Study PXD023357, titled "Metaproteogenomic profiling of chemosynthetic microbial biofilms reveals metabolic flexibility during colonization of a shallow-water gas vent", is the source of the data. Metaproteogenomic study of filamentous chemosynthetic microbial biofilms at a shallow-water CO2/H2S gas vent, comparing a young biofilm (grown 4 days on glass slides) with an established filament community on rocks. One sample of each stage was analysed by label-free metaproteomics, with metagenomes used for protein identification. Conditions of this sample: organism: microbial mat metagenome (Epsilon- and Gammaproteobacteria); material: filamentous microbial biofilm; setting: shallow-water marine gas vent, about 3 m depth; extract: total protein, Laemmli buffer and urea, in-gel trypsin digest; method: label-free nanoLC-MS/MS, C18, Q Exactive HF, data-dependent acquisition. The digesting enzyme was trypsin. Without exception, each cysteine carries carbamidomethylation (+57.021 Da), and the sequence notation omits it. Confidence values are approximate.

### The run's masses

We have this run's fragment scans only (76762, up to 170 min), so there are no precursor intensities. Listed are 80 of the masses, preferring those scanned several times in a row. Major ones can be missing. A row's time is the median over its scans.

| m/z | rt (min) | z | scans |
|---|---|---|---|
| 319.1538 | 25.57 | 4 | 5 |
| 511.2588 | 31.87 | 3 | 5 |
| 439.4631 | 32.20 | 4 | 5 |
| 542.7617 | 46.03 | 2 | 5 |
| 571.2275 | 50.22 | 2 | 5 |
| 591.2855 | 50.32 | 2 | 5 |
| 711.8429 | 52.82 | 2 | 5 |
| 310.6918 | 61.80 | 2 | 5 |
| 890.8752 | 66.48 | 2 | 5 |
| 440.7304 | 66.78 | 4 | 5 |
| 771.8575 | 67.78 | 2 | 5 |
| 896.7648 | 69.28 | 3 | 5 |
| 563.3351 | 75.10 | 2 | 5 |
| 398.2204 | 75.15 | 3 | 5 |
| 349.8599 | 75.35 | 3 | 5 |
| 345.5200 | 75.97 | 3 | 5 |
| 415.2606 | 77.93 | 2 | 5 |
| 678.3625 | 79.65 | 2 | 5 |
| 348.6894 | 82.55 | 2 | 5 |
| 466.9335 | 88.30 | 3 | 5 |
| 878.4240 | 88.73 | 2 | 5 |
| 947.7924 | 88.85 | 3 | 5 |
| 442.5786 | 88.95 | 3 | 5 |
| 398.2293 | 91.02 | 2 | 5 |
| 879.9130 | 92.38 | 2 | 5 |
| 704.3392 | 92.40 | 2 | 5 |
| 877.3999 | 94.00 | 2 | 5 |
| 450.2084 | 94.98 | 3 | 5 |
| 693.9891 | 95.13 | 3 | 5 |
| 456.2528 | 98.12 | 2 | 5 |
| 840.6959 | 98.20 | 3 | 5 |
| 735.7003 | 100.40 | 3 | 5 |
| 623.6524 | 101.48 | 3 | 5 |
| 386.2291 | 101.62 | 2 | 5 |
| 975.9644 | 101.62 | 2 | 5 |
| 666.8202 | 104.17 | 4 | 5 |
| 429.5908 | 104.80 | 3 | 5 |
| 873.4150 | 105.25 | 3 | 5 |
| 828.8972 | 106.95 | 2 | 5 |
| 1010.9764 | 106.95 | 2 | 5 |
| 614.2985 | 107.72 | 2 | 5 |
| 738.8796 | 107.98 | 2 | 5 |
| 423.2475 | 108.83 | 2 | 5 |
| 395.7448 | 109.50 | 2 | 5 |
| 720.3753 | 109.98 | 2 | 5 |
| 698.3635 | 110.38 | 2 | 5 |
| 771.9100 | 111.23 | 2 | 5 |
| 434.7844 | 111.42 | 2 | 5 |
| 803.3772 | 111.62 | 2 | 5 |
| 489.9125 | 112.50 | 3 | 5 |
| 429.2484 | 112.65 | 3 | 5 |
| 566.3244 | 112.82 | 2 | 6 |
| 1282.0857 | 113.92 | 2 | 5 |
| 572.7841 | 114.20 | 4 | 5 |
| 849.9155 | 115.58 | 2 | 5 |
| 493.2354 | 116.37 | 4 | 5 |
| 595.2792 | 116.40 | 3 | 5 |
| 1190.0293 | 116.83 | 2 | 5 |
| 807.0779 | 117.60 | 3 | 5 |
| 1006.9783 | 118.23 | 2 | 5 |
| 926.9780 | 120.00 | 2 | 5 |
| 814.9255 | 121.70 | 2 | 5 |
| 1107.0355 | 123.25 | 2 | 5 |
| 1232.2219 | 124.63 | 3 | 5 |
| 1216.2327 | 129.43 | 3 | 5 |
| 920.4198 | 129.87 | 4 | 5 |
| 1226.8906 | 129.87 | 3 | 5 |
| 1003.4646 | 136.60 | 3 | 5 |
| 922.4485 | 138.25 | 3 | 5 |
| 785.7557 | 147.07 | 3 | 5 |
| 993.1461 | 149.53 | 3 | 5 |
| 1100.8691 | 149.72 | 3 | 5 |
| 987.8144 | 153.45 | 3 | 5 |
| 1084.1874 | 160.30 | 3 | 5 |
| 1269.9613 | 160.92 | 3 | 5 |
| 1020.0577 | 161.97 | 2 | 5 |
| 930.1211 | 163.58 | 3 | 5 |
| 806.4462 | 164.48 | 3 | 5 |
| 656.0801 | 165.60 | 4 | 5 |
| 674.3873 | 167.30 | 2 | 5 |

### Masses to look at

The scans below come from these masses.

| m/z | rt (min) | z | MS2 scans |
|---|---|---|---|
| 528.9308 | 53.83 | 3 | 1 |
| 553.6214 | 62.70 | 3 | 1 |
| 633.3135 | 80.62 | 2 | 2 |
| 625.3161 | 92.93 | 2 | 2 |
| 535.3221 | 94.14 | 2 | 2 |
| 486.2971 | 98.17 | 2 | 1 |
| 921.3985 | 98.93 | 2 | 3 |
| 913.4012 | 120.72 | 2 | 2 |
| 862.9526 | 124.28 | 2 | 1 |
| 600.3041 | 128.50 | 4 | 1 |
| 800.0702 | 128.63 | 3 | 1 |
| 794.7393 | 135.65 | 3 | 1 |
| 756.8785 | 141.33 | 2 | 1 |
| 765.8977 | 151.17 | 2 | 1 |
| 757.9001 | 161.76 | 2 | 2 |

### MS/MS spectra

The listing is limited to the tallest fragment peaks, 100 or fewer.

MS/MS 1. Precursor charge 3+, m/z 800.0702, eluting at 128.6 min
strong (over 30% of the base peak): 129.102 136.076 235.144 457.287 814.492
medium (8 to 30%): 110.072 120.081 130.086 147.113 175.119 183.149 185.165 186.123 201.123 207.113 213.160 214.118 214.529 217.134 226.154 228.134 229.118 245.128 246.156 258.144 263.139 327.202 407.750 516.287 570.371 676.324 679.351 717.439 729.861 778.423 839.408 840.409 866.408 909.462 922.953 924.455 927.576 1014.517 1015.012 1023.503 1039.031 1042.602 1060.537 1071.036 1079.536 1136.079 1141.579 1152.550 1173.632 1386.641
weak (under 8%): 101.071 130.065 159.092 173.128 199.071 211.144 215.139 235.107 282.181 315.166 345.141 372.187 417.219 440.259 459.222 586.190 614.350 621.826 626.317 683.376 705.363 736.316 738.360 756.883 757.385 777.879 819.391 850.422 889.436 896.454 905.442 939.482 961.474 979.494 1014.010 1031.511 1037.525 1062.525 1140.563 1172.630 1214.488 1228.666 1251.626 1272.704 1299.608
Matched peaks: 101.071 immonium Q; 110.072 immonium H; 120.081 immonium F; 159.092 immonium W; 175.119 y1; 258.144 b3; 315.166 int. INS; 372.187 b4; 407.750 y7²⁺; 440.259 y4-NH3; 457.287 y4; 459.222 b5; 570.371 y5; 679.351 y12-H2O²⁺; 717.439 y6; 736.316 b13²⁺; 756.883 y13²⁺; 757.385 y13²⁺+i; 814.492 y7; 905.442 y15-NH3²⁺; 927.576 y8; 1014.010 y17²⁺; 1014.517 y17²⁺+i; 1015.012 y17²⁺+2i; 1023.503 b9; 1039.031 y18-CH4SO²⁺; 1042.602 y9; 1062.525 y18-NH3²⁺; 1071.036 y18²⁺; 1228.666 y11
Candidates, best first:
#1 SGINSLQWHM(ox)GEDIPFIPGKR, 0.99

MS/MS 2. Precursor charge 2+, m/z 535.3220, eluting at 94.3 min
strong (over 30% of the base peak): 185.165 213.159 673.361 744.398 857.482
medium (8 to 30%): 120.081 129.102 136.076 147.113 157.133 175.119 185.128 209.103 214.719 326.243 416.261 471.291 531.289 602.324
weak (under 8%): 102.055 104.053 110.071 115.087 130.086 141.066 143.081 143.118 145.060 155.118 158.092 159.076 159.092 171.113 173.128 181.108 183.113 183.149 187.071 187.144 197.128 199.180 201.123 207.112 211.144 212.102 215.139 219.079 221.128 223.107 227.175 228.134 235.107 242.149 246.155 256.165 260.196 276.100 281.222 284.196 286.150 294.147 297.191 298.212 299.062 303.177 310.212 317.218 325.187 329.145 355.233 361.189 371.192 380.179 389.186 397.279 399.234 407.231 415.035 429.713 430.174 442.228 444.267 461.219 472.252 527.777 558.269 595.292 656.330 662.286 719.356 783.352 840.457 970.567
Matched peaks: 115.087 int. AA-CO; 143.081 int. AA; 157.133 int. IA-CO; 158.092 y1-NH3; 159.076 int. AD-CO; 175.119 y1; 185.128 int. IA; 185.165 a2; 187.071 int. AD; 199.180 int. LI-CO; 213.159 b2; 227.175 int. LI; 242.149 int. LQ; 256.165 int. IAA; 286.150 y2-NH3; 298.212 int. LIA; 303.177 y2; 326.243 b3; 329.145 int. AAAD; 371.192 int. AADL; 397.279 b4; 399.234 y3-NH3; 416.261 y3; 531.289 y4; 602.324 y5; 656.330 y6-NH3; 673.361 y6; 744.398 y7; 840.457 y8-NH3; 857.482 y8; 970.567 y9
Candidates, best first:
#1 VLIAAADLQR, 0.99

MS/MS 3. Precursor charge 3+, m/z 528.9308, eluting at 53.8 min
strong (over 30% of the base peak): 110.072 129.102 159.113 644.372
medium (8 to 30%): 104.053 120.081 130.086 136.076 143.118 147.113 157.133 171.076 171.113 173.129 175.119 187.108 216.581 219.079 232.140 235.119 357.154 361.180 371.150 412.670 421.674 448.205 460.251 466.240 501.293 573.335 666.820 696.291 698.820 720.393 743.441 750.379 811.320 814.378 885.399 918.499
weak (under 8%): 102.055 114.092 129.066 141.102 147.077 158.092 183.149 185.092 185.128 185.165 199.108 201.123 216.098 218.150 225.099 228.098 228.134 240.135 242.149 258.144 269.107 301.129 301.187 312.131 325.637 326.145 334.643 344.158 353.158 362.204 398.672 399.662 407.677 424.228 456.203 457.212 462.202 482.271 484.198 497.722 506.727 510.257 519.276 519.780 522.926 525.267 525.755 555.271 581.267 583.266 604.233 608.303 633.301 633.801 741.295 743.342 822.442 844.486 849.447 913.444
Matched peaks: none made
Candidates, best first: unidentified

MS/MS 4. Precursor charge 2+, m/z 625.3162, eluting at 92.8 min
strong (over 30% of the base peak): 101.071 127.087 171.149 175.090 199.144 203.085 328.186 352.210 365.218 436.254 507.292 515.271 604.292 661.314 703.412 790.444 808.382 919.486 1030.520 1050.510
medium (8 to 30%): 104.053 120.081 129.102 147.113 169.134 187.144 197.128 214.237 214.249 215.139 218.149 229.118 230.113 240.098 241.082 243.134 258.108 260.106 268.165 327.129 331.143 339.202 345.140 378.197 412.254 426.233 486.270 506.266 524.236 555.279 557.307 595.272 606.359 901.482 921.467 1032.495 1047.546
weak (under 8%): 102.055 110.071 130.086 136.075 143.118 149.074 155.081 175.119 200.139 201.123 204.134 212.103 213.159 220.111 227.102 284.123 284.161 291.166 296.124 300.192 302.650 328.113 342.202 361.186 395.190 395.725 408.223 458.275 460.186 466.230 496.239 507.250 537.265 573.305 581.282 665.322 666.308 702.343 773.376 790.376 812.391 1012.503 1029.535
Matched peaks: 101.071 immonium Q; 102.055 immonium E; 104.053 immonium M; 120.081 immonium F; 129.102 y1-H2O; 130.086 y1-NH3; 147.113 y1; 169.134 int. PV-CO; 175.090 a2; 197.128 int. PV; 200.139 y2-H2O; 201.123 y2-NH3; 203.085 b2; 218.149 y2; 230.113 int. QE-CO; 240.098 int. QE-H2O; 258.108 int. QE; 260.106 int. MQ; 268.165 int. PVA; 284.161 int. SPV; 327.129 int. QES-H2O; 331.143 b3; 339.202 int. PVAA; 345.140 int. QES; 352.210 y7²⁺; 361.186 int. AAFA; 365.218 y3; 395.725 y8²⁺; 436.254 y4; 460.186 b4; 486.270 int. PVAAF; 507.292 y5; 515.271 y10-H2O²⁺; 557.307 int. PVAAFA; 581.282 y11-NH3²⁺; 606.359 y6; 703.412 y7; 790.444 y8; 901.482 y9-H2O; 919.486 y9; 1029.535 y10-H2O; 1030.520 y10-NH3; 1047.546 y10
Candidates, best first:
#1 AMQESPVAAFAK, 0.99

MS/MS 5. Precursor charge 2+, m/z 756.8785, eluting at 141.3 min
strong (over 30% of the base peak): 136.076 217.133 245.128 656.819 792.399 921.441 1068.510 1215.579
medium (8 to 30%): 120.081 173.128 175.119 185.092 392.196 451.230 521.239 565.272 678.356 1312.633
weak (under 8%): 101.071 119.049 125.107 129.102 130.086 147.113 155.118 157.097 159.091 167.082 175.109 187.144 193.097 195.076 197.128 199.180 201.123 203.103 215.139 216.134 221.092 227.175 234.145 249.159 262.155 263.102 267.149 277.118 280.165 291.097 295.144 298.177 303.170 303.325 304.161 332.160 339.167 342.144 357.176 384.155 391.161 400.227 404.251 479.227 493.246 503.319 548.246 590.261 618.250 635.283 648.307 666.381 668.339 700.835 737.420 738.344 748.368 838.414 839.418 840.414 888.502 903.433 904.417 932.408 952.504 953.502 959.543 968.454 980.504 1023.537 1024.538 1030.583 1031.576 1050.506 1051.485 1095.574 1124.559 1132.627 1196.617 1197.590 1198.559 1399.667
Matched peaks: 120.081 immonium F; 157.097 int. SP-CO; 167.082 int. SP-H2O; 173.128 a2; 175.119 y1; 185.092 int. SP; 201.123 b2; 217.133 int. PF-CO; 245.128 int. PF; 267.149 int. FF-CO; 277.118 int. FE; 280.165 b3-H2O; 295.144 int. FF; 298.177 b3; 304.161 y2; 332.160 int. SPF; 339.167 int. ENL-H2O; 357.176 int. ENL; 391.161 int. FEN; 392.196 int. PFF; 451.230 y3; 479.227 int. SPFF; 521.239 int. PFFE; 548.246 y4-NH3; 565.272 y4; 635.283 int. PFFEN; 648.307 y10-NH3²⁺; 656.819 y10²⁺; 678.356 y5; 748.368 parent-NH3²⁺; 792.399 y6; 903.433 y7-H2O; 904.417 y7-NH3; 921.441 y7; 1050.506 y8-H2O; 1051.485 y8-NH3; 1068.510 y8; 1198.559 y9-NH3; 1215.579 y9; 1312.633 y10; 1399.667 y11
Candidates, best first:
#1 LSPFFENLNFER, 0.99

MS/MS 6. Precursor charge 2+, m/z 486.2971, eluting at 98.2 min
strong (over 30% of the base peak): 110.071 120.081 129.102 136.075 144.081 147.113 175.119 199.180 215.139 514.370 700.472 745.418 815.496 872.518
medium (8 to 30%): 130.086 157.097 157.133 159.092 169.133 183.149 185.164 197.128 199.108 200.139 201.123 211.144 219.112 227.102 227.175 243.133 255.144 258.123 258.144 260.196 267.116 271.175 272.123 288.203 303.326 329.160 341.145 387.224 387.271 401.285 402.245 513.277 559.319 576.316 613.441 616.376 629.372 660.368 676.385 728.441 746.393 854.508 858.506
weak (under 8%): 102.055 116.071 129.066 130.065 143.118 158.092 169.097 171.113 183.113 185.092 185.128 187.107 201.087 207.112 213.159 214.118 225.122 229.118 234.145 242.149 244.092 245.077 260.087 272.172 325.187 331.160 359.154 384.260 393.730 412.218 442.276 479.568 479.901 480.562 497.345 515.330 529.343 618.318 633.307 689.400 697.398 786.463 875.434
Matched peaks: 129.102 a2; 157.097 b2; 158.092 y1-NH3; 175.119 y1; 260.087 int. GDS; 271.175 y2-NH3; 272.123 b3; 288.203 y2; 331.160 a4; 341.145 b4-H2O; 359.154 b4; 384.260 y3-NH3; 401.285 y3; 497.345 y4-NH3; 514.370 y4; 613.441 y5; 700.472 y6; 815.496 y7; 854.508 y8-H2O; 872.518 y8
Candidates, best first:
#1 VGDSVILIR, 0.99

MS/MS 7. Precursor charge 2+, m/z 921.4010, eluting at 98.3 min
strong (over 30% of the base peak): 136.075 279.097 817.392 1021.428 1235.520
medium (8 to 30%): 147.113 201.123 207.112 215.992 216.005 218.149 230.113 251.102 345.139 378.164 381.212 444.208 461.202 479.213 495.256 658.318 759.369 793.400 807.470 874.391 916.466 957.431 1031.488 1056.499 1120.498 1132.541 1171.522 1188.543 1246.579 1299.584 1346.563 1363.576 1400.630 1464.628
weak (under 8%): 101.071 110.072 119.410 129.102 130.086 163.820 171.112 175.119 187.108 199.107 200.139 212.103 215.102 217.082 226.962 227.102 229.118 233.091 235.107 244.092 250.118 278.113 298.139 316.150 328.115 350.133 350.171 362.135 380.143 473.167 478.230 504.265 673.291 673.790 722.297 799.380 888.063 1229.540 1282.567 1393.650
Matched peaks: 101.071 immonium Q; 129.102 y1-H2O; 130.086 y1-NH3; 136.075 immonium Y; 147.113 y1; 187.108 int. VS; 200.139 y2-H2O; 201.123 y2-NH3; 207.112 int. YA-CO; 215.102 int. DV; 217.082 int. DT; 218.149 y2; 229.118 int. EV; 235.107 int. YA; 250.118 int. YN-CO; 251.102 a2; 278.113 int. YN; 279.097 b2; 345.139 int. SQE; 350.171 a3; 362.135 int. VM(ox)D; 378.164 b3; 380.143 int. DTY; 381.212 y3; 444.208 int. VSQE; 478.230 y4-NH3; 495.256 y4; 658.318 y5; 722.297 b6; 759.369 y6; 874.391 y7; 957.431 y8-CH4SO; 1021.428 y8; 1056.499 y9-CH4SO; 1120.498 y9; 1400.630 y12-CH4SO; 1464.628 y12
Candidates, best first:
#1 YDVSQEVM(ox)DTYNYAK, 0.99

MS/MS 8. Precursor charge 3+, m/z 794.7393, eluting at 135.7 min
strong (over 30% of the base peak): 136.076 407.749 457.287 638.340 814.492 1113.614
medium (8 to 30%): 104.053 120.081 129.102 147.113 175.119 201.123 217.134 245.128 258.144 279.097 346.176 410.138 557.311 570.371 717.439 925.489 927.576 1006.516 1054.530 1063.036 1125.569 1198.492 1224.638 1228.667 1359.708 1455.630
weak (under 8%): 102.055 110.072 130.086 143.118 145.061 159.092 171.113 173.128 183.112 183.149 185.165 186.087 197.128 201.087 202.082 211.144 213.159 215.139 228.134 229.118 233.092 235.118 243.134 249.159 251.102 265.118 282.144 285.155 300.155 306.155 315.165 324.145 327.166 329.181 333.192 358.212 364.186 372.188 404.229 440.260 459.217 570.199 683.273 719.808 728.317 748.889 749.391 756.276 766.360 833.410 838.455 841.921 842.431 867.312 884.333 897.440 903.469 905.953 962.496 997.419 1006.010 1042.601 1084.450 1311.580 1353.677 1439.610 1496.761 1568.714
Relative to scan 1, this peptide measures about 15.99 Da lighter. The peaks in common include that scan's y4, y5, y6, y7, y7²⁺, y8, y9 and y11. Moved by the same mass, divided by the ion's charge: that scan's b13²⁺ to 728.317, y13²⁺ to 748.889, y17²⁺ to 1006.010, y18²⁺ to 1063.036.
Matched peaks: 102.055 immonium E; 104.053 immonium M; 110.072 immonium H; 120.081 immonium F; 143.118 int. GI-CO; 145.061 b2; 159.092 immonium W; 171.113 int. GI; 173.128 int. SL-CO; 175.119 y1; 183.112 int. SL-H2O; 183.149 int. IP-CO; 201.123 int. SL; 202.082 int. NS; 211.144 int. IP; 217.134 int. PF-CO; 228.134 int. IN; 229.118 int. DI; 245.128 int. PF; 258.144 b3; 285.155 int. GIN; 315.165 int. INS; 324.145 int. WH; 329.181 int. SLQ; 358.212 int. IPF; 372.188 b4; 407.749 y7²⁺; 440.260 y4-NH3; 457.287 y4; 459.217 b5; 570.371 y5; 717.439 y6; 719.808 b13-NH3²⁺; 728.317 b13²⁺; 748.889 y13²⁺; 749.391 y13²⁺+i; 814.492 y7; 833.410 y14-NH3²⁺; 841.921 y14²⁺; 897.440 y15-NH3²⁺; 905.953 y15²⁺; 927.576 y8; 962.496 y16²⁺; 1006.010 y17²⁺; 1006.516 y17²⁺+i; 1042.601 y9; 1054.530 y18-NH3²⁺; 1063.036 y18²⁺; 1228.667 y11; 1359.708 y12; 1455.630 b13; 1496.761 y13; 1568.714 b14
Candidates, best first:
#1 SGINSLQWHMGEDIPFIPGKR, 0.99

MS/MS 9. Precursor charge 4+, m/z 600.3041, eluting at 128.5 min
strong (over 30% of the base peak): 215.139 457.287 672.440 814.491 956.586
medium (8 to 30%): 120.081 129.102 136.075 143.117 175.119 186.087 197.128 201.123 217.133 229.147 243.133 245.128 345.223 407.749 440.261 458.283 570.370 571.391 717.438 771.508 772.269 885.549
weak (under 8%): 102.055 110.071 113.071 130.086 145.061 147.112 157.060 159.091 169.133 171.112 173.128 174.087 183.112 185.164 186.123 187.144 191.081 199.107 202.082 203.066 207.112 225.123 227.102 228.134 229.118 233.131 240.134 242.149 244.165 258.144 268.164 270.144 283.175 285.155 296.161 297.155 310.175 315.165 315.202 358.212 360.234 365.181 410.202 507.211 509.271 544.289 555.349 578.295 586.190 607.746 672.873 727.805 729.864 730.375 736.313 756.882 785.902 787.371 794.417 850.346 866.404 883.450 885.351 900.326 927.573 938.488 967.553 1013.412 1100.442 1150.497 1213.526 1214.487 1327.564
The same neutral mass as scan 1, at another charge and at about the same time. Recurring here: that scan's y1, y4, y5, y6, y7, y7²⁺, y8 and y13²⁺.
Matched peaks: 102.055 immonium E; 110.071 immonium H; 120.081 immonium F; 145.061 b2; 159.091 immonium W; 175.119 y1; 229.147 y4²⁺; 240.134 b3-H2O; 258.144 b3; 268.164 int. IPG; 283.175 int. PGK; 285.155 int. GIN; 297.155 int. INS-H2O; 315.165 int. INS; 358.212 int. IPF; 360.234 y3; 407.749 y7²⁺; 440.261 y4-NH3; 457.287 y4; 570.370 y5; 717.438 y6; 727.805 b13-NH3²⁺; 736.313 b13²⁺; 756.882 y13²⁺; 814.491 y7; 927.573 y8
Candidates, best first:
#1 SGINSLQWHM(ox)GEDIPFIPGKR, 0.99

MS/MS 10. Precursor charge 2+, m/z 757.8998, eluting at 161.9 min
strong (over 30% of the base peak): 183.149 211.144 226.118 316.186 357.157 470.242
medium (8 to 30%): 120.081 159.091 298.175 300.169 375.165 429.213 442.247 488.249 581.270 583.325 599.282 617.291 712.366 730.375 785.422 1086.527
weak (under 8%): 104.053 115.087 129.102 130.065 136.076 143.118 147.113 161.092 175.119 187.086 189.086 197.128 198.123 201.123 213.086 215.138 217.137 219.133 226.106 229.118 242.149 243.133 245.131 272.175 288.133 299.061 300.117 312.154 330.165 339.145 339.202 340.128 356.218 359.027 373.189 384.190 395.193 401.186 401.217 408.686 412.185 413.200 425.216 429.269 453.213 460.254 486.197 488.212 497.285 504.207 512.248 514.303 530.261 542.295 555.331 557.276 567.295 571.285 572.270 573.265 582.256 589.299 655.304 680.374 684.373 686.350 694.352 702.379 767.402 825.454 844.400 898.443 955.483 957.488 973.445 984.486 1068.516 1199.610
Matched peaks: 104.053 immonium M; 159.091 immonium W; 161.092 a2; 183.149 int. IP-CO; 189.086 b2; 198.123 int. PQ-CO; 201.123 y2-H2O; 211.144 int. IP; 215.138 int. LE-CO; 217.137 int. MI-CO; 219.133 y2; 226.118 int. PQ; 243.133 int. LE; 245.131 int. MI; 272.175 int. WL-CO; 288.133 int. TW; 298.175 y3-H2O; 300.169 int. WL; 316.186 y3; 339.202 int. IPQ; 356.218 int. LEI; 357.157 b3-H2O; 373.189 int. QMI; 375.165 b3; 401.217 int. TWL; 429.213 int. WLE; 429.269 y4; 460.254 a4; 470.242 b4-H2O; 488.249 b4; 530.261 int. TWLE; 542.295 y5-H2O; 567.295 int. PQMIP; 589.299 a5; 599.282 b5-H2O; 617.291 b5; 680.374 int. PQMIPL; 702.379 a6; 712.366 b6-H2O; 730.375 b6; 767.402 y7-H2O; 785.422 y7; 955.483 b8; 1068.516 b9-H2O; 1086.527 b9; 1199.610 b10
Candidates, best first:
#1 STWLEIPQMIPLS, 0.99

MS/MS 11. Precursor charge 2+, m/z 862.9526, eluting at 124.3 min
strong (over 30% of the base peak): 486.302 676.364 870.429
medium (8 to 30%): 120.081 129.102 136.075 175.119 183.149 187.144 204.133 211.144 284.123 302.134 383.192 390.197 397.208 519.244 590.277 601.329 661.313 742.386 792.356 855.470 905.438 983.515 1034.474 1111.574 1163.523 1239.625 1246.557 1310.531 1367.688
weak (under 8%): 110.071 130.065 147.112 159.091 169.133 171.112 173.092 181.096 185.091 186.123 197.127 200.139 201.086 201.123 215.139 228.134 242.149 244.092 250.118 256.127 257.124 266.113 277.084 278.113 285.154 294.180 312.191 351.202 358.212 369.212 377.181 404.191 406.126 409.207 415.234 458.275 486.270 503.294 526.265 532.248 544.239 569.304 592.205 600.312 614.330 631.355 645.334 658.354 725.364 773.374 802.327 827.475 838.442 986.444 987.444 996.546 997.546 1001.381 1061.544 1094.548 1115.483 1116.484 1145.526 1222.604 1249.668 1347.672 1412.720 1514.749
Matched peaks: 120.081 immonium F; 175.119 y1; 183.149 a2; 187.144 int. TL-CO; 197.127 int. TL-H2O; 211.144 b2; 215.139 int. TL; 242.149 int. QI; 257.124 int. QQ; 294.180 int. PTL-H2O; 312.191 int. PTL; 358.212 b3; 383.192 int. IPGD; 404.191 int. FGAQ; 415.234 b4; 458.275 a5; 486.270 b5; 486.302 y4; 601.329 y5; 614.330 b6; 725.364 b7-NH3; 742.386 b7; 773.374 y7; 827.475 a8; 838.442 b8-NH3; 855.470 b8; 870.429 y8; 983.515 y9; 1094.548 y10-NH3; 1111.574 y10; 1222.604 y11-NH3; 1367.688 y13; 1514.749 y14
Candidates, best first:
#1 PLFGAQQIPGDDPTLR, 0.99

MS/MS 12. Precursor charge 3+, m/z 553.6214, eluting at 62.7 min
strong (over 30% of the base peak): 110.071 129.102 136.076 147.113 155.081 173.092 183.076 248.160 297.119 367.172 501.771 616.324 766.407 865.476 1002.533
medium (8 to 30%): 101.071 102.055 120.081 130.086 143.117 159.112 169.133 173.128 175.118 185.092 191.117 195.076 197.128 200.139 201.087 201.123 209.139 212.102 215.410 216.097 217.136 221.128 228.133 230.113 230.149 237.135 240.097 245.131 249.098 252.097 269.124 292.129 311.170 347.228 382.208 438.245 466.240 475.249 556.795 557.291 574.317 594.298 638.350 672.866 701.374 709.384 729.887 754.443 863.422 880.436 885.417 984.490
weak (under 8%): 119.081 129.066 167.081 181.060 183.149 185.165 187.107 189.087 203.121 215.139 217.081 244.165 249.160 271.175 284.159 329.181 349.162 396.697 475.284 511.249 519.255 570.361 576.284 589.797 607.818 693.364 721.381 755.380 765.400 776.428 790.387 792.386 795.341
Matched peaks: 101.071 immonium Q; 102.055 a1; 110.071 immonium H; 129.066 int. AG; 129.102 y1-H2O; 130.086 y1-NH3; 136.076 immonium Y; 147.113 y1; 173.092 a2; 173.128 int. VT-CO; 183.076 b2-H2O; 197.128 int. IT-H2O; 200.139 int. QV-CO; 201.087 b2; 201.123 int. VT; 209.139 int. HV-CO; 215.139 int. IT; 228.133 int. QV; 230.113 a3; 230.149 y2-H2O; 237.135 int. HV; 240.097 b3-H2O; 248.160 y2; 292.129 int. YQ; 297.119 b4-H2O; 311.170 int. QVT-H2O; 329.181 int. QVT; 347.228 y3; 349.162 int. TQH-H2O; 367.172 int. TQH; 466.240 int. TQHV; 475.284 y4; 501.771 y9²⁺; 556.795 y10-H2O²⁺; 557.291 y10-NH3²⁺; 616.324 y11²⁺; 638.350 y5; 672.866 y12²⁺; 701.374 y13²⁺; 709.384 y6; 729.887 y14²⁺; 765.400 y15²⁺; 766.407 y7; 865.476 y8; 1002.533 y9
Candidates, best first:
#1 EAGGITQHVGAYQVTK, 0.99

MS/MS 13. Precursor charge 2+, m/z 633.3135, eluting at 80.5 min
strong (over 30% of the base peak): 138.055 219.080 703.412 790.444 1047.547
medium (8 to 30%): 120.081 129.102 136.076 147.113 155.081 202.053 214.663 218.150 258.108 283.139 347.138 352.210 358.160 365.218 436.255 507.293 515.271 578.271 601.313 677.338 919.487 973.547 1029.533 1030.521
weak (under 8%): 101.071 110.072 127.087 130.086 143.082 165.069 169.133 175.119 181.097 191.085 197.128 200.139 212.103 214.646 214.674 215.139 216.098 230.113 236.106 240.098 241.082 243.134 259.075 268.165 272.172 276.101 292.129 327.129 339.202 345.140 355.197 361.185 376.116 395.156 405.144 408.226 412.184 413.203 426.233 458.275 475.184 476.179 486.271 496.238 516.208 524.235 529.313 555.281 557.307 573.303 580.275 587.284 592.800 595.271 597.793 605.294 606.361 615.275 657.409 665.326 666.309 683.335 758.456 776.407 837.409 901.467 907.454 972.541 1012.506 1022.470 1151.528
Relative to scan 4, this peptide measures about 15.99 Da heavier. Shared peaks include scan 4's y4, y5, y6, y7, y7²⁺, y8, y9 and y10. Moved by the same mass: scan 4's b2 to 219.080, b3 to 347.138, b4 to 476.179.
Matched peaks: 101.071 immonium Q; 120.081 immonium F; 129.102 y1-H2O; 130.086 y1-NH3; 143.082 int. AA; 147.113 y1; 155.081 b2-CH4SO; 169.133 int. PV-CO; 191.085 a2; 197.128 int. PV; 200.139 y2-H2O; 218.150 y2; 219.080 b2; 230.113 int. QE-CO; 240.098 int. QE-H2O; 258.108 int. QE; 268.165 int. PVA; 276.101 int. M(ox)Q; 283.139 b3-CH4SO; 327.129 int. QES-H2O; 339.202 int. PVAA; 345.140 int. QES; 347.138 b3; 352.210 y7²⁺; 355.197 int. SPVA; 361.185 int. AAFA; 365.218 y3; 405.144 int. M(ox)QE; 412.184 b4-CH4SO; 413.203 int. ESPV; 436.255 y4; 476.179 b4; 486.271 int. PVAAF; 507.293 y5; 515.271 y10-H2O²⁺; 557.307 int. PVAAFA; 597.793 y11²⁺; 601.313 parent-CH4SO²⁺; 606.361 y6; 703.412 y7; 790.444 y8; 837.409 b9-CH4SO; 919.487 y9; 1029.533 y10-H2O; 1030.521 y10-NH3; 1047.547 y10
Candidates, best first:
#1 AM(ox)QESPVAAFAK, 0.99

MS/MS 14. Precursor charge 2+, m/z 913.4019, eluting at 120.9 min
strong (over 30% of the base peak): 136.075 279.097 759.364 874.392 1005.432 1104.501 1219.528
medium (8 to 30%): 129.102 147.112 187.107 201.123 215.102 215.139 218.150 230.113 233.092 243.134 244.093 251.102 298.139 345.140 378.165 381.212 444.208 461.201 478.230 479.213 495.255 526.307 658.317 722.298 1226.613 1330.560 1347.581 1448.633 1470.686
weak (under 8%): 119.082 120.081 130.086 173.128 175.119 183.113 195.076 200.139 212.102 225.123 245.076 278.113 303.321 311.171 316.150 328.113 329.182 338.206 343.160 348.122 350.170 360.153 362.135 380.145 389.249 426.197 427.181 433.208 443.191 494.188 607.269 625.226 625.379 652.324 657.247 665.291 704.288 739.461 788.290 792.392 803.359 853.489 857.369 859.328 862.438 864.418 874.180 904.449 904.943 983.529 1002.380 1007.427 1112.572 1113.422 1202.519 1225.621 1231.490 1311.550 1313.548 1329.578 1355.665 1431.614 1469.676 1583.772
Against scan 7, the neutral mass is about 16.00 Da lighter. Recurring here: that scan's b6, y1, y2, y3, y4, y5, y6 and y7. Shifted by that mass: that scan's y8 to 1005.432, y9 to 1104.501, y12 to 1448.633.
Matched peaks: 129.102 y1-H2O; 130.086 y1-NH3; 136.075 immonium Y; 147.112 y1; 187.107 int. VS; 200.139 y2-H2O; 201.123 y2-NH3; 215.102 int. DV; 218.150 y2; 251.102 a2; 278.113 int. YN; 279.097 b2; 345.140 int. SQE; 348.122 int. MDT; 350.170 a3; 360.153 b3-H2O; 362.135 int. DTY-H2O; 378.165 b3; 380.145 int. DTY; 381.212 y3; 444.208 int. VSQE; 478.230 y4-NH3; 494.188 int. DTYN; 495.255 y4; 658.317 y5; 704.288 b6-H2O; 722.298 b6; 759.364 y6; 803.359 b7-H2O; 857.369 y7-NH3; 874.392 y7; 1005.432 y8; 1104.501 y9; 1431.614 y12-NH3; 1448.633 y12
Candidates, best first:
#1 YDVSQEVMDTYNYAK, 0.99

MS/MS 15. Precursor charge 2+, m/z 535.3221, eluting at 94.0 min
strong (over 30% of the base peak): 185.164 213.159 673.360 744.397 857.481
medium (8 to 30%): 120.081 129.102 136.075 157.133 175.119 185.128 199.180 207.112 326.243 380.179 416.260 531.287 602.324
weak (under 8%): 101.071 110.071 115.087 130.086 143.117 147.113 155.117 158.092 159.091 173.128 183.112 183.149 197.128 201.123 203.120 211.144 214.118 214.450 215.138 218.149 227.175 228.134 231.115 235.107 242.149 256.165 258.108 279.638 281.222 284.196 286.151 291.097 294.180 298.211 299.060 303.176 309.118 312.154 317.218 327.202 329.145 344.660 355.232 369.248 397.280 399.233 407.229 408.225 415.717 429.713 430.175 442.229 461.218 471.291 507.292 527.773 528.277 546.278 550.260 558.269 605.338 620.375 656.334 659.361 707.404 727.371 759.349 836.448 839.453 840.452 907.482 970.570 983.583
Same precursor as scan 2 and at about the same time. Shared peaks include scan 2's y2, y3, y4, y5, y6, y7, y8 and y9.
Matched peaks: 101.071 immonium Q; 157.133 int. IA-CO; 158.092 y1-NH3; 175.119 y1; 185.128 int. IA; 185.164 a2; 199.180 int. LI-CO; 213.159 b2; 214.118 int. AAA; 227.175 int. LI; 242.149 int. LQ; 256.165 int. IAA; 258.108 int. AAD; 286.151 y2-NH3; 298.211 int. LIA; 303.176 y2; 326.243 b3; 327.202 int. IAAA; 329.145 int. AAAD; 369.248 int. LIAA; 397.280 b4; 399.233 y3-NH3; 416.260 y3; 531.287 y4; 602.324 y5; 656.334 y6-NH3; 673.360 y6; 727.371 y7-NH3; 744.397 y7; 840.452 y8-NH3; 857.481 y8; 970.570 y9
Candidates, best first:
#1 VLIAAADLQR, 0.99

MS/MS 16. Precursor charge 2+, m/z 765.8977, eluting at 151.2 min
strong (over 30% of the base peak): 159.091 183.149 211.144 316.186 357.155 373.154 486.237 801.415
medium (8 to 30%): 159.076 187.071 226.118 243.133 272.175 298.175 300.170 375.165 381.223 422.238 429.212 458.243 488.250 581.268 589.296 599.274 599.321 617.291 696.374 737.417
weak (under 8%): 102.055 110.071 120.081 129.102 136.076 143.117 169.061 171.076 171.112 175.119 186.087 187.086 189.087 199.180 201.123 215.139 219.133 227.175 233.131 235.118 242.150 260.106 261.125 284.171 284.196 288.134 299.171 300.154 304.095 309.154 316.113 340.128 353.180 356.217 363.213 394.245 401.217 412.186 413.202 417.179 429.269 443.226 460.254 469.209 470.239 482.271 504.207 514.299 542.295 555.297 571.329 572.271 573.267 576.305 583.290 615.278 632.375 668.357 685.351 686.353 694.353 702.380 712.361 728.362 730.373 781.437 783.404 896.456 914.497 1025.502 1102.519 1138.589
Compared with scan 10, the neutral mass is about 16.00 Da heavier. The peaks in common include that scan's b2, b3, b4, b5, b6, y2, y3 and y4. Moved by the same mass: scan 10's b9 to 1102.519, y7 to 801.415.
Matched peaks: 102.055 immonium E; 159.091 immonium W; 171.076 b2-H2O; 189.087 b2; 201.123 y2-H2O; 219.133 y2; 298.175 y3-H2O; 316.186 y3; 356.217 int. LEI; 357.155 b3-H2O; 373.154 int. PQM(ox); 375.165 b3; 401.217 int. TWL; 429.212 int. WLE; 429.269 y4; 460.254 a4; 470.239 b4-H2O; 486.237 int. IPQM(ox); 488.250 b4; 542.295 int. WLEI; 576.305 y5; 583.290 int. PQM(ox)IP; 589.296 a5; 599.274 b5-H2O; 617.291 b5; 686.353 y6-H2O; 696.374 int. PQM(ox)IPL; 702.380 a6; 712.361 b6-H2O; 730.373 b6; 737.417 y7-CH4SO; 783.404 y7-H2O; 801.415 y7; 914.497 y8; 1102.519 b9
Candidates, best first:
#1 STWLEIPQM(ox)IPLS, 0.99

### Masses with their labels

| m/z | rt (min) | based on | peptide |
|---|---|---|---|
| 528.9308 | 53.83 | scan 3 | unlabelled |
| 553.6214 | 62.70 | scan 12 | EAGGITQHVGAYQVTK |
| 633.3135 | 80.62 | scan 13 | AM(ox)QESPVAAFAK |
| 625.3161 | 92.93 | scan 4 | AMQESPVAAFAK |
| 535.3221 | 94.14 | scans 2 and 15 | VLIAAADLQR |
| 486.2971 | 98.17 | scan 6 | VGDSVILIR |
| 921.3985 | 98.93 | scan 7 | YDVSQEVM(ox)DTYNYAK |
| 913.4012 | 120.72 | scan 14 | YDVSQEVMDTYNYAK |
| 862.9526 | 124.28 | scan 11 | PLFGAQQIPGDDPTLR |
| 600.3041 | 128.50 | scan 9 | SGINSLQWHM(ox)GEDIPFIPGKR |
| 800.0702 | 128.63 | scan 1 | SGINSLQWHM(ox)GEDIPFIPGKR |
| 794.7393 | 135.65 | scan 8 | SGINSLQWHMGEDIPFIPGKR |
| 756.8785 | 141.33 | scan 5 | LSPFFENLNFER |
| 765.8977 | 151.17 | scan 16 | STWLEIPQM(ox)IPLS |
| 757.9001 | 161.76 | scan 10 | STWLEIPQMIPLS |